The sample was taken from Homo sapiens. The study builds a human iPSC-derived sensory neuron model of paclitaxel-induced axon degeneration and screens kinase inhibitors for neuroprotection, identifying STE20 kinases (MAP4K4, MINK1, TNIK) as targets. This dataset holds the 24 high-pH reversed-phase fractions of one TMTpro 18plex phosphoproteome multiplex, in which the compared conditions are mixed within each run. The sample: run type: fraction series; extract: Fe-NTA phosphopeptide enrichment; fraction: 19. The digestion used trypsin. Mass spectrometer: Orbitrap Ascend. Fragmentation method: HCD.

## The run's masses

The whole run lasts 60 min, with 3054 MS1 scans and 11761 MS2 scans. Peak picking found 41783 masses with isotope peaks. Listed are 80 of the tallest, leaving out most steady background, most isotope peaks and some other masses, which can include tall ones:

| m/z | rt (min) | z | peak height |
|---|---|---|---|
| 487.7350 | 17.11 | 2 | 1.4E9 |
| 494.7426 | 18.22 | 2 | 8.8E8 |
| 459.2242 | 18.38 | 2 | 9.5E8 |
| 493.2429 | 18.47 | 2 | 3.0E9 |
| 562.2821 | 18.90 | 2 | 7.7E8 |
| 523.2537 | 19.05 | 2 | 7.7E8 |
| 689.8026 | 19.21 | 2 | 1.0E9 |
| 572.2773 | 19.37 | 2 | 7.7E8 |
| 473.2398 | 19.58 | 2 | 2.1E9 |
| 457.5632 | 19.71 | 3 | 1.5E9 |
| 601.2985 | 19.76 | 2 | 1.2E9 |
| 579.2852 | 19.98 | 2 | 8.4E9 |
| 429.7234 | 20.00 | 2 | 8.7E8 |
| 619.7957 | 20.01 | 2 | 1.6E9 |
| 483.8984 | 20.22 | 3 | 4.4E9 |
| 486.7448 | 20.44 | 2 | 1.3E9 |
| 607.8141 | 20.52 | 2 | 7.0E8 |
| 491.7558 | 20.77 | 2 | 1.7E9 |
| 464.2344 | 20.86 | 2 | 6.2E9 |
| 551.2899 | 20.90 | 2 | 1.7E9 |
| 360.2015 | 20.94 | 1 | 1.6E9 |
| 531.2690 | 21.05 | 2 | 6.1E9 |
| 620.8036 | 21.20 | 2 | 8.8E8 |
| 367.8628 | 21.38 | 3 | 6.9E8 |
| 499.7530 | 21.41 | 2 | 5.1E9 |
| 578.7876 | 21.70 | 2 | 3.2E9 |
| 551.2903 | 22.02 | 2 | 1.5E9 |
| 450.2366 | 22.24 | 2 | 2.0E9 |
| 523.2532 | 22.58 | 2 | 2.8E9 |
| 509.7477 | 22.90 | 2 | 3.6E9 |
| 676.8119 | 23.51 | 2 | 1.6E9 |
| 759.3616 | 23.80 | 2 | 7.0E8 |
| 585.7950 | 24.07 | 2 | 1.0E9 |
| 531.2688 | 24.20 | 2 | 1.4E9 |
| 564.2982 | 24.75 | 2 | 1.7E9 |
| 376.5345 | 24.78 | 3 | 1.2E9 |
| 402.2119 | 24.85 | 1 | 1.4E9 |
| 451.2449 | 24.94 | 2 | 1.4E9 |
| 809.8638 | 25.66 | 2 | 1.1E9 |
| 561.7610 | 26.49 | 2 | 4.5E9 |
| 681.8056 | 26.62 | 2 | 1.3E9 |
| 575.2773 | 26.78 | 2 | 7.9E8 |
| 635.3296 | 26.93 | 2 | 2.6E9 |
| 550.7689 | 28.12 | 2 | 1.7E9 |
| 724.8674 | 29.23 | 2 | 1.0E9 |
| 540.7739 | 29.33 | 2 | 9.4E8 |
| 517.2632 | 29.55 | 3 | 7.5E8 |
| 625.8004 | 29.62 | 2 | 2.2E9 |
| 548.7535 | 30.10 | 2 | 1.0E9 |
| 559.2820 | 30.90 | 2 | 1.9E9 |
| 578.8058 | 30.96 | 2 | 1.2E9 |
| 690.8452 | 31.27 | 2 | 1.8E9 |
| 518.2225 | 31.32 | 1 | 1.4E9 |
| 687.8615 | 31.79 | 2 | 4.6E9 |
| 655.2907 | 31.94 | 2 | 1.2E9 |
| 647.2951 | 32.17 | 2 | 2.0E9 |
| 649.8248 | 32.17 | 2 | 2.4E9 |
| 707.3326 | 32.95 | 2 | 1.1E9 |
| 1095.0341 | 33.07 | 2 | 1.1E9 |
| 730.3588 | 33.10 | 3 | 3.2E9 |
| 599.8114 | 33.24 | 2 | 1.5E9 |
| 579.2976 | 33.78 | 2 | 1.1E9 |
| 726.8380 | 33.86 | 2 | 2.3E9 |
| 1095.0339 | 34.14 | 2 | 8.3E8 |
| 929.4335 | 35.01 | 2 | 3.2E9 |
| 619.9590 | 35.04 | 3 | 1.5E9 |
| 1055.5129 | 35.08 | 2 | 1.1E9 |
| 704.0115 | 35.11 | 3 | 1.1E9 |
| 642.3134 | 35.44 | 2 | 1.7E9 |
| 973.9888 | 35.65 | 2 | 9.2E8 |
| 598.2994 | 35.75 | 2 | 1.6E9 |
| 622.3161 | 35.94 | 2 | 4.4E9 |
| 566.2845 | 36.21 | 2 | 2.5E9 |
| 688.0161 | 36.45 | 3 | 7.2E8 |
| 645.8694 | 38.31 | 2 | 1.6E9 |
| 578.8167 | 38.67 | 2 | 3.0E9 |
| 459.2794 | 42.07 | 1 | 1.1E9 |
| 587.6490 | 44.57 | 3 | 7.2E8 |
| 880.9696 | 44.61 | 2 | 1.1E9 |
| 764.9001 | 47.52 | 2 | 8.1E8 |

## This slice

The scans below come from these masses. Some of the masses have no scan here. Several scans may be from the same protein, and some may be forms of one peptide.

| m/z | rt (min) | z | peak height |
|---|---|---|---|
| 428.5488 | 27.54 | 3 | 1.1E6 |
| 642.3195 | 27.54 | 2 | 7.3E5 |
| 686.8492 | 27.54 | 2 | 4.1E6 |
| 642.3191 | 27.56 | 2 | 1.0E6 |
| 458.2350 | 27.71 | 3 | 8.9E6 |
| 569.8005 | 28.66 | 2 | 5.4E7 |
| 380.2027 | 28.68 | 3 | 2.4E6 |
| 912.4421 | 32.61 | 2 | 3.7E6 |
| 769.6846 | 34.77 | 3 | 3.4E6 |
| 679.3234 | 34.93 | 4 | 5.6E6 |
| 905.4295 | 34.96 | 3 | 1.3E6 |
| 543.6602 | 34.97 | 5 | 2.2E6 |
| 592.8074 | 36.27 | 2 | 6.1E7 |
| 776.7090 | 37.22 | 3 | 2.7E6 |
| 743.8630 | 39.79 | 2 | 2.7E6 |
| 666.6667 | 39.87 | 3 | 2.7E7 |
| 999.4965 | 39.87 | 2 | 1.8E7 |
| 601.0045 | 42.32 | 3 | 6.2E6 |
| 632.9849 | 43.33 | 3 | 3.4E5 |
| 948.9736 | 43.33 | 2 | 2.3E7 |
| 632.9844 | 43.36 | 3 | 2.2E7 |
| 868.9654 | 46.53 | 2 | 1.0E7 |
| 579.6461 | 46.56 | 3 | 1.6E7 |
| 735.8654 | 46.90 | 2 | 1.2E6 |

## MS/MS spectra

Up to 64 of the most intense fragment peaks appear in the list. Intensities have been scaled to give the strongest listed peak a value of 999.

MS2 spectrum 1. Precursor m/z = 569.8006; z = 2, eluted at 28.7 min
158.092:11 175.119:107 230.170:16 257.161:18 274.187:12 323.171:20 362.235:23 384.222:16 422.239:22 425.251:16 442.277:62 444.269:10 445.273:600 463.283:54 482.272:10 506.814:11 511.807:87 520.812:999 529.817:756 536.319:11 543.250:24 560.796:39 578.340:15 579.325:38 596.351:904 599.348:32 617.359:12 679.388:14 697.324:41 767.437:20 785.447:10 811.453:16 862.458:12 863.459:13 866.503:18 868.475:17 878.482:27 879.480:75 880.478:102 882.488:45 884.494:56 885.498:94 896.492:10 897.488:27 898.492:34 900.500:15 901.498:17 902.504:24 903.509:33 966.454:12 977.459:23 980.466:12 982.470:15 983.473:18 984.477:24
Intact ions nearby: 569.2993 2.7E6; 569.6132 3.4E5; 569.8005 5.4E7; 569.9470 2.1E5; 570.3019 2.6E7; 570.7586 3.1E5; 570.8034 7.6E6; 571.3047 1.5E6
Peptide call: (+304.21)-GT(+79.97)PGPAVR (very high)
Protein: Calpain-5 (CAPN5, O15484)
Peak identities:
175.119	y1
274.187	y2
442.277	y4
596.351	y6
362.235	b1
543.250	b2
697.324	b4
158.092	y1-NH3
257.161	y2-NH3
425.251	y4-NH3
482.272	y5-NH3
579.325	y6-NH3
679.388	y7-H3PO4
445.273	b2-H3PO4
599.348	b4-H3PO4
767.437	b6-H3PO4
866.503	b7-H3PO4
520.812	precursor-H3PO4++
560.796	precursor-H2O++
323.171	int(PGPA)
422.239	int(PGPAV)

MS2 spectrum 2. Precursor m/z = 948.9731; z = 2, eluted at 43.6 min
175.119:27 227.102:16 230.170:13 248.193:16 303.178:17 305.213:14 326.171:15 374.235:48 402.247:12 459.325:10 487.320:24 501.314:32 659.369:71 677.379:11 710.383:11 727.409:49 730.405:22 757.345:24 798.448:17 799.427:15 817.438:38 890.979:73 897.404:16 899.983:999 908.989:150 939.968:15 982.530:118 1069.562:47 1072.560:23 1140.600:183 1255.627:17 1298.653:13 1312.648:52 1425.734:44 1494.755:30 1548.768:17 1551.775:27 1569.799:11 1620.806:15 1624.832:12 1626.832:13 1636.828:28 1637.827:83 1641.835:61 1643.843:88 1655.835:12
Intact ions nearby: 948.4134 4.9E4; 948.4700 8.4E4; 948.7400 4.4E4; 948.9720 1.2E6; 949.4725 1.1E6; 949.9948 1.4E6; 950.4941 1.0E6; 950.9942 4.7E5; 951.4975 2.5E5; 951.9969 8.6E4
Peptide call: (+304.21)-S(+79.97)LGDASPSAPEVVGAR (very high)
Protein: Dapper homolog 3 (DACT3, Q96B18)
Peak identities:
175.119	y1
303.178	y3
402.247	y4
501.314	y5
727.409	y7
798.448	y8
982.530	y10
1069.562	y11
1140.600	y12
1255.627	y13
1312.648	y14
1425.734	y15
757.345	b4
710.383	y7-NH3
487.320	b2-H3PO4
659.369	b4-H3PO4
730.405	b5-H3PO4
817.438	b6-H3PO4
897.404	b6-H2O
1072.560	b9-H3PO4
1298.653	b11-H3PO4
899.983	precursor-H3PO4++
939.968	precursor-H2O++
227.102	int(PE)
326.171	int(PEV)
305.213	whole tag

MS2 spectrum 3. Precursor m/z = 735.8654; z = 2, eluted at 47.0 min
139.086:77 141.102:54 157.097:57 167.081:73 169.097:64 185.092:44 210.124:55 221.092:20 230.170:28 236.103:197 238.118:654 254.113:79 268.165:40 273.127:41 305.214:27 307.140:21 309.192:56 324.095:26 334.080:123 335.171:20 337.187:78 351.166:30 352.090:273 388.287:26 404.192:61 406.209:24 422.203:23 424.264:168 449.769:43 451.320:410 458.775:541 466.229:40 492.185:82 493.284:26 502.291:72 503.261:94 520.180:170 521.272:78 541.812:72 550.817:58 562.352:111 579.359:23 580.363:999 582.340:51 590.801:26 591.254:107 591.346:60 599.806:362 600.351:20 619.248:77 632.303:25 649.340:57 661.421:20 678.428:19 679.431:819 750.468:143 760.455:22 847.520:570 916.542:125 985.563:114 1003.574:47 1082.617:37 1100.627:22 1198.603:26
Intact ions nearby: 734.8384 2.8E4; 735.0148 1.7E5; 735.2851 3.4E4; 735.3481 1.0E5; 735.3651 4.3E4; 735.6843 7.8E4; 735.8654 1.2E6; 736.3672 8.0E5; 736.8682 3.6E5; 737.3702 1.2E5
Peptide call: (+42.01)-MVPSS(+79.97)PAVEK(+304.21) (very high)
Protein: Reduced folate transporter (SLC19A1, P41440)
Peak identities:
451.320	y1
580.363	y2
679.431	y3
750.468	y4
847.520	y5
424.264	y5++
1198.603	y8
599.806	y8++
649.340	y9++
273.127	b2
562.352	y2-H2O
661.421	y3-H2O
916.542	y6-H3PO4
458.775	y6-H3PO4++
1003.574	y7-H3PO4
502.291	y7-H3PO4++
1100.627	y8-H3PO4
550.817	y8-H3PO4++
590.801	y8-H2O++
600.351	y9-H3PO4++
141.102	int(PA-CO)
157.097	int(PS-CO)
167.081	int(PS-H2O)
169.097	int(PA)
185.092	int(PS)
268.165	int(PAV)
334.080	int(PSS(+79.97)-H2O)
352.090	int(PSS(+79.97))
520.180	int(PSS(+79.97)PA)
619.248	int(PSS(+79.97)PAV)
305.214	whole tag

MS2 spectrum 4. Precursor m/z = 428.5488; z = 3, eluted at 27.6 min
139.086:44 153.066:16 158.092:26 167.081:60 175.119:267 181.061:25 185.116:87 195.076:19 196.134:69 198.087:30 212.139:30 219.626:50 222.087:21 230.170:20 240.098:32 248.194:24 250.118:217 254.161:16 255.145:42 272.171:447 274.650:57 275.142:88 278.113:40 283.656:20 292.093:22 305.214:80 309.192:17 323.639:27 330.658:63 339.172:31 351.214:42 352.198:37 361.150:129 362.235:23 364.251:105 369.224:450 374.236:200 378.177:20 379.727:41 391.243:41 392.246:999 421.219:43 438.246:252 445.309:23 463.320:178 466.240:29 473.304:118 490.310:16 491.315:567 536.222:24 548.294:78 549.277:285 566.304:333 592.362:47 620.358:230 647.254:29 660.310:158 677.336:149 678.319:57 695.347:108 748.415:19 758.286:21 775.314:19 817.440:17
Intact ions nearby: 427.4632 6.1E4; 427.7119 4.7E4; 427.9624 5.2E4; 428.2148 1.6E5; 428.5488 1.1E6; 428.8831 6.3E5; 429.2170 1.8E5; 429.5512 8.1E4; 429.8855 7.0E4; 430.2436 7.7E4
Peptide call: (+304.21)-SVEQS(+79.97)PPR (very high)
Protein: Dapper homolog 3 (DACT3, Q96B18)
Peak identities:
175.119	y1
272.171	y2
369.224	y3
185.116	y3++
536.222	y4
392.246	b1
491.315	b2
620.358	b3
748.415	b4
158.092	y1-NH3
254.161	y2-H2O
255.145	y2-NH3
351.214	y3-H2O
352.198	y3-NH3
438.246	y4-H3PO4
219.626	y4-H3PO4++
566.304	y5-H3PO4
647.254	y5-NH3
283.656	y5-H3PO4++
323.639	y5-H2O++
695.347	y6-H3PO4
775.314	y6-H2O
473.304	b2-H2O
817.440	b5-H3PO4
364.251	a1
463.320	a2
592.362	a3
305.214	whole tag

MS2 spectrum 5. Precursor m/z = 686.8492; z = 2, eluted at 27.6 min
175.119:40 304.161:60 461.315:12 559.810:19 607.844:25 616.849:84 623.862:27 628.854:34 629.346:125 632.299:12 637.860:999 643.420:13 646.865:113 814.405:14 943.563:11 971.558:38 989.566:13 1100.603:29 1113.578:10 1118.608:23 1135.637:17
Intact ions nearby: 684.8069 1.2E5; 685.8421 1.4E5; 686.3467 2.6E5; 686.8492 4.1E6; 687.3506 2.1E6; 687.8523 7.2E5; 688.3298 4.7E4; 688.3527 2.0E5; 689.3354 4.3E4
Peptide call: (+304.21)-RLS(+79.97)QAEER (very high)
Protein: Sodium channel and clathrin linker 1 (SCLT1, Q96NL6)
Peak identities:
175.119	y1
304.161	y2
632.299	y5
461.315	b1
814.405	y7-H3PO4
643.420	b3-H3PO4
971.558	b6-H3PO4
1100.603	b7-H3PO4
637.860	precursor-H3PO4++

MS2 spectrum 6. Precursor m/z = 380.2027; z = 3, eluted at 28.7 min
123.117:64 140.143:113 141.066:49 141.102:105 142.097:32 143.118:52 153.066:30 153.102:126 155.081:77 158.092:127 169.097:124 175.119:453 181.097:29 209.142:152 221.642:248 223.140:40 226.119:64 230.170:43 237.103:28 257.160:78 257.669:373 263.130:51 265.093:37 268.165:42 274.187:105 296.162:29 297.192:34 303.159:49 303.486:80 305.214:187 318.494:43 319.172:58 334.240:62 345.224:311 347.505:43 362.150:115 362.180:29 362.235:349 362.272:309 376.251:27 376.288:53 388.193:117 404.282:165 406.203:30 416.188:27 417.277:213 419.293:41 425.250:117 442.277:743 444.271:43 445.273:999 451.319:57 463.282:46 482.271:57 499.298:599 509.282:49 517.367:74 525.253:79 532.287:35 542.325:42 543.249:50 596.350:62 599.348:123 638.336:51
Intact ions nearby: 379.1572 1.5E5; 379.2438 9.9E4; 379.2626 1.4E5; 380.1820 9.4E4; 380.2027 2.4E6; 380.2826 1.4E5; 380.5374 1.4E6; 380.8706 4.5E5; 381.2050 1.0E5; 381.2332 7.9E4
Same neutral mass as scan 1, at another charge and at about the same time. Shared peaks include scan 1's b1, b2, y1, y2, y4 and y6.
Peptide call: (+304.21)-GT(+79.97)PGPAVR (very high)
Protein: Calpain-5 (CAPN5, O15484)
Peak identities:
175.119	y1
274.187	y2
345.224	y3
442.277	y4
221.642	y4++
499.298	y5
596.350	y6
362.235	b1
543.249	b2
158.092	y1-NH3
257.160	y2-NH3
425.250	y4-NH3
482.271	y5-NH3
445.273	b2-H3PO4
542.325	b3-H3PO4
599.348	b4-H3PO4
334.240	a1
141.102	int(PA-CO)
155.081	int(PG)
169.097	int(PA)
226.119	int(GPA)
268.165	int(PAV)
305.214	whole tag

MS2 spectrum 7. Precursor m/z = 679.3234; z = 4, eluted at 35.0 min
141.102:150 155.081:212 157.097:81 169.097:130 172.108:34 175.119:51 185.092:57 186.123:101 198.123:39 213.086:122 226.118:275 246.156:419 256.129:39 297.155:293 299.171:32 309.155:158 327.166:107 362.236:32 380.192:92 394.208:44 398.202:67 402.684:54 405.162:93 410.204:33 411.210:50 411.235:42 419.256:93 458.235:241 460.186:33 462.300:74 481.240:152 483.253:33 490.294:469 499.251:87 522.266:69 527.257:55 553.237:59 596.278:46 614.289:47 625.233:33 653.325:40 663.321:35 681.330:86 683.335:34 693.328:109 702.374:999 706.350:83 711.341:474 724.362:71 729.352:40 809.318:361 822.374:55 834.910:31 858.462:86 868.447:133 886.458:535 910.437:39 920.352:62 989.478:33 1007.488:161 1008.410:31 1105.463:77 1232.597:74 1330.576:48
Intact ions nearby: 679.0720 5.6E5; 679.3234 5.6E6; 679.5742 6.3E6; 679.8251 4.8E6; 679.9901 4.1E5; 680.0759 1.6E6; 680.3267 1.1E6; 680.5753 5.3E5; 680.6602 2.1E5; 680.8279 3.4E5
Peptide call: (+304.21)-GGAPDPSPGATATPGAPAQPSS(+79.97)PDAR (very high)
Protein: Zinc finger and BTB domain-containing protein 7A (ZBTB7A, O95365)
Peak identities:
175.119	y1
246.156	y2
458.235	y4
625.233	y5
809.318	y7
405.162	y7++
1008.410	y9
1105.463	y10
553.237	y10++
1330.576	y13
362.236	b1
419.256	b2
490.294	b3
702.374	b5
886.458	b7
527.257	y5-H3PO4
614.289	y6-H3PO4
711.341	y7-H3PO4
920.352	y8-NH3
460.186	y8-H2O++
910.437	y9-H3PO4
1007.488	y10-H3PO4
1232.597	y13-H3PO4
868.447	b7-H2O
462.300	a3
858.462	a7
141.102	int(AP-CO)
155.081	int(PG)
157.097	int(PS-CO)
169.097	int(AP)
185.092	int(PS)
198.123	int(QP-CO)
213.086	int(PD)
226.118	int(QP)
256.129	int(TPG)
297.155	int(PAQ)
327.166	int(PGAT)
394.208	int(PAQP)
398.202	int(PGATA)
410.204	int(PSPGA)
481.240	int(PAQPS)
499.251	int(PGATAT)
522.266	int(PGAPAQ)

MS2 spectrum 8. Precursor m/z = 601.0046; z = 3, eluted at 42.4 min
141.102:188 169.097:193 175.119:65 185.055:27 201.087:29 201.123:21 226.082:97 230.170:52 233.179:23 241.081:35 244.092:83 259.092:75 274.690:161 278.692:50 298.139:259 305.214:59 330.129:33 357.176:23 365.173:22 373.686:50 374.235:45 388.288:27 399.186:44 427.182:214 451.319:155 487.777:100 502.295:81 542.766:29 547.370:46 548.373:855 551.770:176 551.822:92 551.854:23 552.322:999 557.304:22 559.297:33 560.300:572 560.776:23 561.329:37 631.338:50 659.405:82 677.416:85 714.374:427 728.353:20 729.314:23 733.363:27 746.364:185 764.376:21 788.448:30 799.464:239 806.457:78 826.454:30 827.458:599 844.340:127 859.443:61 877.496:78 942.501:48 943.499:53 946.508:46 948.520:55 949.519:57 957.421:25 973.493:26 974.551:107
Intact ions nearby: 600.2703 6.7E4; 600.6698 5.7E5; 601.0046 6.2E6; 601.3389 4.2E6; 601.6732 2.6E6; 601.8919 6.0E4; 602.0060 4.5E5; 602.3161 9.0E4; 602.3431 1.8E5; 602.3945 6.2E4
Peptide call: (+304.21)-AS(-18.01)DPGLPAEEPK(+304.21) (moderate) / (+304.21)-ASD(-18.01)PGLPAEEPK(+304.21) (very low)
Too few site-determining ions to place the modification firmly.
Protein: Multifunctional protein CAD (CAD, P27708)
Peak identities under the best match:
451.319	y1
548.373	y2
274.690	y2++
677.416	y3
806.457	y4
877.496	y5
974.551	y6
487.777	y6++
560.300	b3
714.374	b5
827.458	b6
659.405	y3-H2O
788.448	y4-H2O
799.464	a6
141.102	int(PA-CO)
169.097	int(PA)
185.055	int(S(-18.01)D)
201.087	int(AE)
241.081	int(EE-H2O)
259.092	int(EE)
298.139	int(PAE)
330.129	int(AEE)
427.182	int(PAEE)
305.214	whole tag

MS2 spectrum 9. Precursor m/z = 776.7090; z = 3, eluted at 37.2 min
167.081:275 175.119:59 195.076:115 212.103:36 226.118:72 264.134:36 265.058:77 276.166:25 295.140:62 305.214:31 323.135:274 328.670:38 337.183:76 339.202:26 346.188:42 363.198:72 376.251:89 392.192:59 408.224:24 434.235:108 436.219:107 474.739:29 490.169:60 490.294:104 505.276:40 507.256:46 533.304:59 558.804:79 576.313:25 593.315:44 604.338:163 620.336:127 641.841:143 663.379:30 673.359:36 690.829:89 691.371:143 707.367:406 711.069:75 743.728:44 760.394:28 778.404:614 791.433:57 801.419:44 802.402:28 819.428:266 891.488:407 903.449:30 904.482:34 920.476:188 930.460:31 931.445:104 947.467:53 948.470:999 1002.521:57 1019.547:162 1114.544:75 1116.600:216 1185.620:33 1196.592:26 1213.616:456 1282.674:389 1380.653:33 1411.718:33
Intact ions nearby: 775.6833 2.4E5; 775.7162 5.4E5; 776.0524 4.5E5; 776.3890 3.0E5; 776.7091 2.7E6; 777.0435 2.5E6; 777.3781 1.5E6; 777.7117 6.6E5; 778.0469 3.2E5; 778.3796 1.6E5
Peptide call: (+304.21)-ANNSQEPS(+79.97)PQLASSVASTR (very high)
Protein: PDZ and LIM domain protein 5 (PDLIM5, Q96HC4)
Peak identities:
175.119	y1
276.166	y2
363.198	y3
434.235	y4
533.304	y5
620.336	y6
707.367	y7
778.404	y8
891.488	y9
1019.547	y10
1116.600	y11
558.804	y11++
1380.653	y13
690.829	y13++
376.251	b1
490.294	b2
604.338	b3
691.371	b4
819.428	b5
948.470	b6
760.394	y8-H2O
1002.521	y10-NH3
1185.620	y12-H3PO4
593.315	y12-H3PO4++
1282.674	y13-H3PO4
641.841	y13-H3PO4++
1411.718	y14-H3PO4
673.359	b4-H2O
801.419	b5-H2O
802.402	b5-NH3
930.460	b6-H2O
931.445	b6-NH3
1114.544	b8-H3PO4
791.433	a5
920.476	a6
226.118	int(PQ)
265.058	int(PS(+79.97))
339.202	int(PQL)
490.169	int(PS(+79.97)PQ)
305.214	whole tag

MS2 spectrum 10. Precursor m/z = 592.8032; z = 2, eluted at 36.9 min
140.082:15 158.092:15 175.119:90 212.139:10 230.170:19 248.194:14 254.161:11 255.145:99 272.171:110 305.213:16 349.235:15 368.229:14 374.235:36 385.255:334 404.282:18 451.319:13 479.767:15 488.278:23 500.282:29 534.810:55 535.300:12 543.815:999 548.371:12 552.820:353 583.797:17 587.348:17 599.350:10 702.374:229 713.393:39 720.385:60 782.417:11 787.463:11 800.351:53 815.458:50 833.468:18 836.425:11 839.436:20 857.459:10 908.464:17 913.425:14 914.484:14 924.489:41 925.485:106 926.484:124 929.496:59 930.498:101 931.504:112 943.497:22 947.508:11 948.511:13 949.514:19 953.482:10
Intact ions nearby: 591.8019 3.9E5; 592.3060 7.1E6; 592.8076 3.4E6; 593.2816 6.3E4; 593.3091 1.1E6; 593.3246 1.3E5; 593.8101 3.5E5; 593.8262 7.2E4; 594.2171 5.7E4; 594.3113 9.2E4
Peptide call: (+304.21)-S(+79.97)NVDIPR (very high)
Protein: Membrane-associated phosphatidylinositol transfer protein 2 (PITPNM2, Q9BZ72)
Peak identities:
175.119	y1
272.171	y2
385.255	y3
500.282	y4
599.350	y5
713.393	y6
800.351	b4
913.425	b5
158.092	y1-NH3
254.161	y2-H2O
255.145	y2-NH3
368.229	y3-NH3
488.278	b2-H3PO4
587.348	b3-H3PO4
702.374	b4-H3PO4
815.458	b5-H3PO4
543.815	precursor-H3PO4++
583.797	precursor-H2O++
305.213	whole tag

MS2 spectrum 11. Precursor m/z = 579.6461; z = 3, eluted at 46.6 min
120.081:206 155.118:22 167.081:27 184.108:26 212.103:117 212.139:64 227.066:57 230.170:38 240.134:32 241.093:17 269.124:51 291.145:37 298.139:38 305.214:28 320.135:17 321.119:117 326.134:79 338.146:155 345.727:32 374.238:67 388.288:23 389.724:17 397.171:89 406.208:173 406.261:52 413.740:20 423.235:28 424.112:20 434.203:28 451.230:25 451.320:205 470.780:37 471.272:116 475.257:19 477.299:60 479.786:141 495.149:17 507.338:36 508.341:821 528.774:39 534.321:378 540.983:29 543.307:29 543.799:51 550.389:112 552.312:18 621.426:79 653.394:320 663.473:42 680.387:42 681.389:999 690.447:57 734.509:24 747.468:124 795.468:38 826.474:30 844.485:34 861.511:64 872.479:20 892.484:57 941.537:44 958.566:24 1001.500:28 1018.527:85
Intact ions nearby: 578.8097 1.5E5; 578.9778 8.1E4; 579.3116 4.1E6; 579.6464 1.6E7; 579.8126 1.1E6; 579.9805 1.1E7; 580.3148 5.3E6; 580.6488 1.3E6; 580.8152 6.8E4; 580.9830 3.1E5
Peptide call: (+304.21)-TAGFPNGS(+79.97)LGK(+304.21) (very high)
Protein: G-protein coupled receptor family C group 5 member B (GPRC5B, Q9NZH0)
Peak identities:
451.320	y1
508.341	y2
621.426	y3
528.774	y7++
406.261	b1
477.299	b2
534.321	b3
681.389	b4
892.484	b6
690.447	y4-H3PO4
345.727	y4-H3PO4++
747.468	y5-H3PO4
374.238	y5-H3PO4++
861.511	y6-H3PO4
958.566	y7-H3PO4
479.786	y7-H3PO4++
1018.527	b8-H3PO4
653.394	a4
184.108	int(PN-CO)
212.103	int(PN)
269.124	int(PNG)
120.081	immonium F
305.214	whole tag

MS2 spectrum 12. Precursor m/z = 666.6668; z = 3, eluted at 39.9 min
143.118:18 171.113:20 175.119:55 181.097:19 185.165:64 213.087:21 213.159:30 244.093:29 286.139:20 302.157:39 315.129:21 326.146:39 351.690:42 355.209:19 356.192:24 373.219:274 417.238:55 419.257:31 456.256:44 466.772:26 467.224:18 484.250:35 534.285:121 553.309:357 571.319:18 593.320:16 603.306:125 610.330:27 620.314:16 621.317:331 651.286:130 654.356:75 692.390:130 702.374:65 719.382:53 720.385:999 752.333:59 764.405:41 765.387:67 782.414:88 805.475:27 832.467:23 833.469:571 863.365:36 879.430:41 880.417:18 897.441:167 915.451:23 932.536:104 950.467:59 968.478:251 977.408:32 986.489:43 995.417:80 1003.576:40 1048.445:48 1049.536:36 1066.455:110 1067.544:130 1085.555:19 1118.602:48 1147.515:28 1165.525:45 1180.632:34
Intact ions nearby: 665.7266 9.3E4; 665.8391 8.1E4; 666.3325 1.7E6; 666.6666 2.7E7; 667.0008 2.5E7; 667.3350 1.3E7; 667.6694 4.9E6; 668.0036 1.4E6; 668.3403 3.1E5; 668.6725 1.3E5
Peptide call: (+304.21)-NDSVIVADQTPT(+79.97)PTR (very high)
Protein: Cyclic AMP-dependent transcription factor ATF-2 (ATF2, P15336)
Peak identities:
175.119	y1
373.219	y3
651.286	y5
326.146	y5++
752.333	y6
995.417	y8
1066.455	y9
1165.525	y10
419.257	b1
534.285	b2
621.317	b3
720.385	b4
833.469	b5
932.536	b6
1003.576	b7
1118.602	b8
355.209	y3-H2O
356.192	y3-NH3
456.256	y4-H3PO4
553.309	y5-H3PO4
654.356	y6-H3PO4
782.414	y7-H3PO4
863.365	y7-NH3
897.441	y8-H3PO4
977.408	y8-H2O
968.478	y9-H3PO4
1048.445	y9-H2O
1067.544	y10-H3PO4
1147.515	y10-H2O
1180.632	y11-H3PO4
603.306	b3-H2O
702.374	b4-H2O
593.320	a3
692.390	a4
805.475	a5
143.118	int(VA-CO)
171.113	int(VA)
185.165	int(VI-CO)
213.159	int(VI)
244.093	int(DQ)
286.139	int(VAD)
315.129	int(ADQ)

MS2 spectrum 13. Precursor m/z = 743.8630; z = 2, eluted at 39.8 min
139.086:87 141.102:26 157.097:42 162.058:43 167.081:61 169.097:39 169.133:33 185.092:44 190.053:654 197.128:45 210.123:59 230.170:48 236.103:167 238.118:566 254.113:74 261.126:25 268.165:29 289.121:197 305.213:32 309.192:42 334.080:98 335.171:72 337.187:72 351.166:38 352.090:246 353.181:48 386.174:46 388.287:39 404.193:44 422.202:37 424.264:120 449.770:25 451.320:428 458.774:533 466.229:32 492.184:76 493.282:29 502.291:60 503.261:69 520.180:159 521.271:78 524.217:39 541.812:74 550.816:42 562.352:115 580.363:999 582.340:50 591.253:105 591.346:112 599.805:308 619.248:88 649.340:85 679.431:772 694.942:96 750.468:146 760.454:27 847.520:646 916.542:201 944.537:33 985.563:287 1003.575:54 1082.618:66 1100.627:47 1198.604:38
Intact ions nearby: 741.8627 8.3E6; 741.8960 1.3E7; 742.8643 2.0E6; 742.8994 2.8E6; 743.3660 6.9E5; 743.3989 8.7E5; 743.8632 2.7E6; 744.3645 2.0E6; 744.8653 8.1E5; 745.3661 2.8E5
Compared with scan 3, the neutral mass is about 16.00 Da heavier. The peaks in common include that scan's y2, y3, y4, y5, y5++, y8, y8++ and y9++. Moved by the same mass: that scan's b2 to 289.121.
Peptide call: (+42.01)-M(+15.99)VPSS(+79.97)PAVEK(+304.21) (very high)
Protein: Reduced folate transporter (SLC19A1, P41440)
Peak identities:
451.320	y1
580.363	y2
679.431	y3
750.468	y4
847.520	y5
424.264	y5++
1198.604	y8
599.805	y8++
649.340	y9++
190.053	b1
289.121	b2
386.174	b3
562.352	y2-H2O
916.542	y6-H3PO4
458.774	y6-H3PO4++
1003.575	y7-H3PO4
502.291	y7-H3PO4++
1100.627	y8-H3PO4
550.816	y8-H3PO4++
162.058	a1
261.126	a2
141.102	int(PA-CO)
157.097	int(PS-CO)
167.081	int(PS-H2O)
169.097	int(PA)
169.133	int(VP-CO)
185.092	int(PS)
197.128	int(VP)
268.165	int(PAV)
334.080	int(PSS(+79.97)-H2O)
352.090	int(PSS(+79.97))
520.180	int(PSS(+79.97)PA)
619.248	int(PSS(+79.97)PAV)
305.213	whole tag

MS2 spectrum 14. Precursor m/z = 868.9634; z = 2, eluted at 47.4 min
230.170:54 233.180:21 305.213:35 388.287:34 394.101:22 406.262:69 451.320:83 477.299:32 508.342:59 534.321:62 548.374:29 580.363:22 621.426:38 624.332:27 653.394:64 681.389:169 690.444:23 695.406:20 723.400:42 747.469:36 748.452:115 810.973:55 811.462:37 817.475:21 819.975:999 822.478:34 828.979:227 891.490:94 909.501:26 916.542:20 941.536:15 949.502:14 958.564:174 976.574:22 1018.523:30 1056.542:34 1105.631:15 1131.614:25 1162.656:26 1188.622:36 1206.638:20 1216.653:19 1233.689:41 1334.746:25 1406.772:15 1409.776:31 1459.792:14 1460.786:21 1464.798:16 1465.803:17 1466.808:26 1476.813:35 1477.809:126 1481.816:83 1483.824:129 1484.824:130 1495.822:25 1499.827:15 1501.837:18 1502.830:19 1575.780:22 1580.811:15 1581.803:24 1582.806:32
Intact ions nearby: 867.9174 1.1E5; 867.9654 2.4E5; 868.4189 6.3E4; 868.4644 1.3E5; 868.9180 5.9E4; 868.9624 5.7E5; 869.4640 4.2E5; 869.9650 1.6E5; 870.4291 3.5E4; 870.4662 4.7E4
Same neutral mass as scan 11, at another charge. The peaks in common include that scan's b1, b2, b3, b4, y1, y2 and y3.
Peptide call: (+304.21)-TAGFPNGS(+79.97)LGK(+304.21) (very high)
Protein: G-protein coupled receptor family C group 5 member B (GPRC5B, Q9NZH0)
Peak identities:
451.320	y1
508.342	y2
621.426	y3
1056.542	y7
406.262	b1
477.299	b2
534.321	b3
681.389	b4
949.502	b7
690.444	y4-H3PO4
747.469	y5-H3PO4
958.564	y7-H3PO4
1105.631	y8-H3PO4
1162.656	y9-H3PO4
1233.689	y10-H3PO4
1018.523	b8-H3PO4
1131.614	b9-H3PO4
653.394	a4
819.975	precursor-H3PO4++
305.213	whole tag

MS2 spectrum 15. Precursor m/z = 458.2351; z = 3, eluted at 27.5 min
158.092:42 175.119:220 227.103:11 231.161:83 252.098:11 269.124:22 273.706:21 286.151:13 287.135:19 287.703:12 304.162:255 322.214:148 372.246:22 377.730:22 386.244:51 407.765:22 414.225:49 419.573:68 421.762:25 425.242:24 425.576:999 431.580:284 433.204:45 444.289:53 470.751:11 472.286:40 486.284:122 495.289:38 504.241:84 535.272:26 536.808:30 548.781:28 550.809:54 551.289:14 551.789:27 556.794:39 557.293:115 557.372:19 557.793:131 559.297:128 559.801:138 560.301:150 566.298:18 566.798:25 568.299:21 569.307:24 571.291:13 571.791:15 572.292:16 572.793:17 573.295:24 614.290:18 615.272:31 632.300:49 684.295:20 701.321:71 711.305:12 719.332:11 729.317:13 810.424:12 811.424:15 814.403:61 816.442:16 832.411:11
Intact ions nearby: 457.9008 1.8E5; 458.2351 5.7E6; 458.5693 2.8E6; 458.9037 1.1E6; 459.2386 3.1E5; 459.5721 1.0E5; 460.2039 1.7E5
Same neutral mass as scan 5, at another charge and at about the same time. Shared peaks include that scan's y1, y2 and y5.
Peptide call: (+304.21)-RLS(+79.97)QAEER (very high)
Protein: Sodium channel and clathrin linker 1 (SCLT1, Q96NL6)
Peak identities:
175.119	y1
304.162	y2
433.204	y3
504.241	y4
632.300	y5
231.161	b1++
287.703	b2++
470.751	b5++
535.272	b6++
158.092	y1-NH3
286.151	y2-H2O
287.135	y2-NH3
614.290	y5-H2O
615.272	y5-NH3
701.321	y6-H3PO4
814.403	y7-H3PO4
557.372	b2-NH3
322.214	b3-H3PO4++
386.244	b4-H3PO4++
421.762	b5-H3PO4++
486.284	b6-H3PO4++
550.809	b7-H3PO4++
425.576	precursor-H3PO4+++

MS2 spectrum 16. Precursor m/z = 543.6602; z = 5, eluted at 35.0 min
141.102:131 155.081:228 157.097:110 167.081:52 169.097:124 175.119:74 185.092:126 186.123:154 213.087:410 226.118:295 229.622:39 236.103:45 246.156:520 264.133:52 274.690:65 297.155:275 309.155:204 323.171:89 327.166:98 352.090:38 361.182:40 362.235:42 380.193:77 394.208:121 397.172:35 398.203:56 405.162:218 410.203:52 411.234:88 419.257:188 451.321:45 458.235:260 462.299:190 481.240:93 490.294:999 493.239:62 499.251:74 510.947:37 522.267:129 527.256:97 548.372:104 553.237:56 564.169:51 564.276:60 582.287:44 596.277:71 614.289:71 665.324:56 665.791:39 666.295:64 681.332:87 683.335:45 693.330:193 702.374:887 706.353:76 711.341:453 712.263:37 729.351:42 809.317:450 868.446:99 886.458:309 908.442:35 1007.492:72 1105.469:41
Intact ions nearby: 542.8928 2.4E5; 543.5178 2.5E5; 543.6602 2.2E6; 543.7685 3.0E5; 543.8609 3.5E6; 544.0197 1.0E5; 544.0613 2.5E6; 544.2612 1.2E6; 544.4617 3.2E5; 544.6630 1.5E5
The same neutral mass as scan 7, in a different charge state and at about the same time. Shared peaks include that scan's b7, y1, y2, y4, y7, y7++, y10 and y10++.
Peptide call: (+304.21)-GGAPDPSPGATATPGAPAQPSS(+79.97)PDAR (very high)
Protein: Zinc finger and BTB domain-containing protein 7A (ZBTB7A, O95365)
Peak identities:
175.119	y1
246.156	y2
361.182	y3
458.235	y4
229.622	y4++
712.263	y6
809.317	y7
405.162	y7++
1105.469	y10
553.237	y10++
665.791	y13++
362.235	b1
419.257	b2
490.294	b3
702.374	b5
886.458	b7
527.256	y5-H3PO4
264.133	y5-H3PO4++
614.289	y6-H3PO4
711.341	y7-H3PO4
1007.492	y10-H3PO4
868.446	b7-H2O
462.299	a3
141.102	int(AP-CO)
155.081	int(PG)
157.097	int(PS-CO)
167.081	int(PS-H2O)
169.097	int(AP)
185.092	int(PS)
213.087	int(PD)
226.118	int(QP)
297.155	int(PAQ)
323.171	int(PGAP)
327.166	int(PGAT)
352.090	int(PSS(+79.97))
394.208	int(PAQP)
397.172	int(PDPS)
398.203	int(PGATA)
410.203	int(PSPGA)
481.240	int(PAQPS)
499.251	int(PGATAT)
522.267	int(PGAPAQ)
564.169	int(PSS(+79.97)PD)

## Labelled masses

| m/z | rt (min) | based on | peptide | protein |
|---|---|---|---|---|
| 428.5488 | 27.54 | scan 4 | (+304.21)-SVEQS(+79.97)PPR | DACT3 |
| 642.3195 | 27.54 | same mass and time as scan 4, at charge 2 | (+304.21)-SVEQS(+79.97)PPR | DACT3 |
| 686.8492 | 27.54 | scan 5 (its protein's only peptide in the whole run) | (+304.21)-RLS(+79.97)QAEER | SCLT1 (rests on one peptide) |
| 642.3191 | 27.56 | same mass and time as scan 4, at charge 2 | (+304.21)-SVEQS(+79.97)PPR | DACT3 |
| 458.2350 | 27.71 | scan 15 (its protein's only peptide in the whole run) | (+304.21)-RLS(+79.97)QAEER | SCLT1 (rests on one peptide) |
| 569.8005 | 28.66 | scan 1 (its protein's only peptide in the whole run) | (+304.21)-GT(+79.97)PGPAVR | CAPN5 (rests on one peptide) |
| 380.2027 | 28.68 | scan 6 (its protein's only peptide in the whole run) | (+304.21)-GT(+79.97)PGPAVR | CAPN5 (rests on one peptide) |
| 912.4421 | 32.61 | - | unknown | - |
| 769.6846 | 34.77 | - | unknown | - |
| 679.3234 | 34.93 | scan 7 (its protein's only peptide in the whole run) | (+304.21)-GGAPDPSPGATATPGAPAQPSS(+79.97)PDAR | ZBTB7A (rests on one peptide) |
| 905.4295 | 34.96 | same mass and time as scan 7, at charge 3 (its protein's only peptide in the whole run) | (+304.21)-GGAPDPSPGATATPGAPAQPSS(+79.97)PDAR | ZBTB7A (rests on one peptide) |
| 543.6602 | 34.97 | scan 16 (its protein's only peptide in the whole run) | (+304.21)-GGAPDPSPGATATPGAPAQPSS(+79.97)PDAR | ZBTB7A (rests on one peptide) |
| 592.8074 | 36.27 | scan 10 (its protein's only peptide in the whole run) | (+304.21)-S(+79.97)NVDIPR | PITPNM2 (rests on one peptide) |
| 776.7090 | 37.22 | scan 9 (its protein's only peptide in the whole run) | (+304.21)-ANNSQEPS(+79.97)PQLASSVASTR | PDLIM5 (rests on one peptide) |
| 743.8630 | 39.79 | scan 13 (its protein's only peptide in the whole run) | (+42.01)-M(+15.99)VPSS(+79.97)PAVEK(+304.21) | SLC19A1 (rests on one peptide) |
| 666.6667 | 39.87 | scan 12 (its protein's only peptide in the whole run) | (+304.21)-NDSVIVADQTPT(+79.97)PTR | ATF2 (rests on one peptide) |
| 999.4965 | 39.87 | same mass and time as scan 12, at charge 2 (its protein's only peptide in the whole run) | (+304.21)-NDSVIVADQTPT(+79.97)PTR | ATF2 (rests on one peptide) |
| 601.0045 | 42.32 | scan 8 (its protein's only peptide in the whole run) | (+304.21)-AS(-18.01)DPGLPAEEPK(+304.21) (site uncertain) | CAD (rests on one peptide) |
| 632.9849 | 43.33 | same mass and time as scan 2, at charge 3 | (+304.21)-S(+79.97)LGDASPSAPEVVGAR | DACT3 |
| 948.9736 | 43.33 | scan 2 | (+304.21)-S(+79.97)LGDASPSAPEVVGAR | DACT3 |
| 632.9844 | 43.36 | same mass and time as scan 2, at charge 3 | (+304.21)-S(+79.97)LGDASPSAPEVVGAR | DACT3 |
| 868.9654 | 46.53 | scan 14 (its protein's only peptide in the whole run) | (+304.21)-TAGFPNGS(+79.97)LGK(+304.21) | GPRC5B (rests on one peptide) |
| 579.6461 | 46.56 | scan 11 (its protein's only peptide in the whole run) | (+304.21)-TAGFPNGS(+79.97)LGK(+304.21) | GPRC5B (rests on one peptide) |
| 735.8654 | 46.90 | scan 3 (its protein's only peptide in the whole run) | (+42.01)-MVPSS(+79.97)PAVEK(+304.21) | SLC19A1 (rests on one peptide) |

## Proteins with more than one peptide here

- Scans 2 and 4: 2 peptides of Dapper homolog 3 (DACT3, Q96B18). These scans cover residues 165-180 and 387-394 of its 629 residues.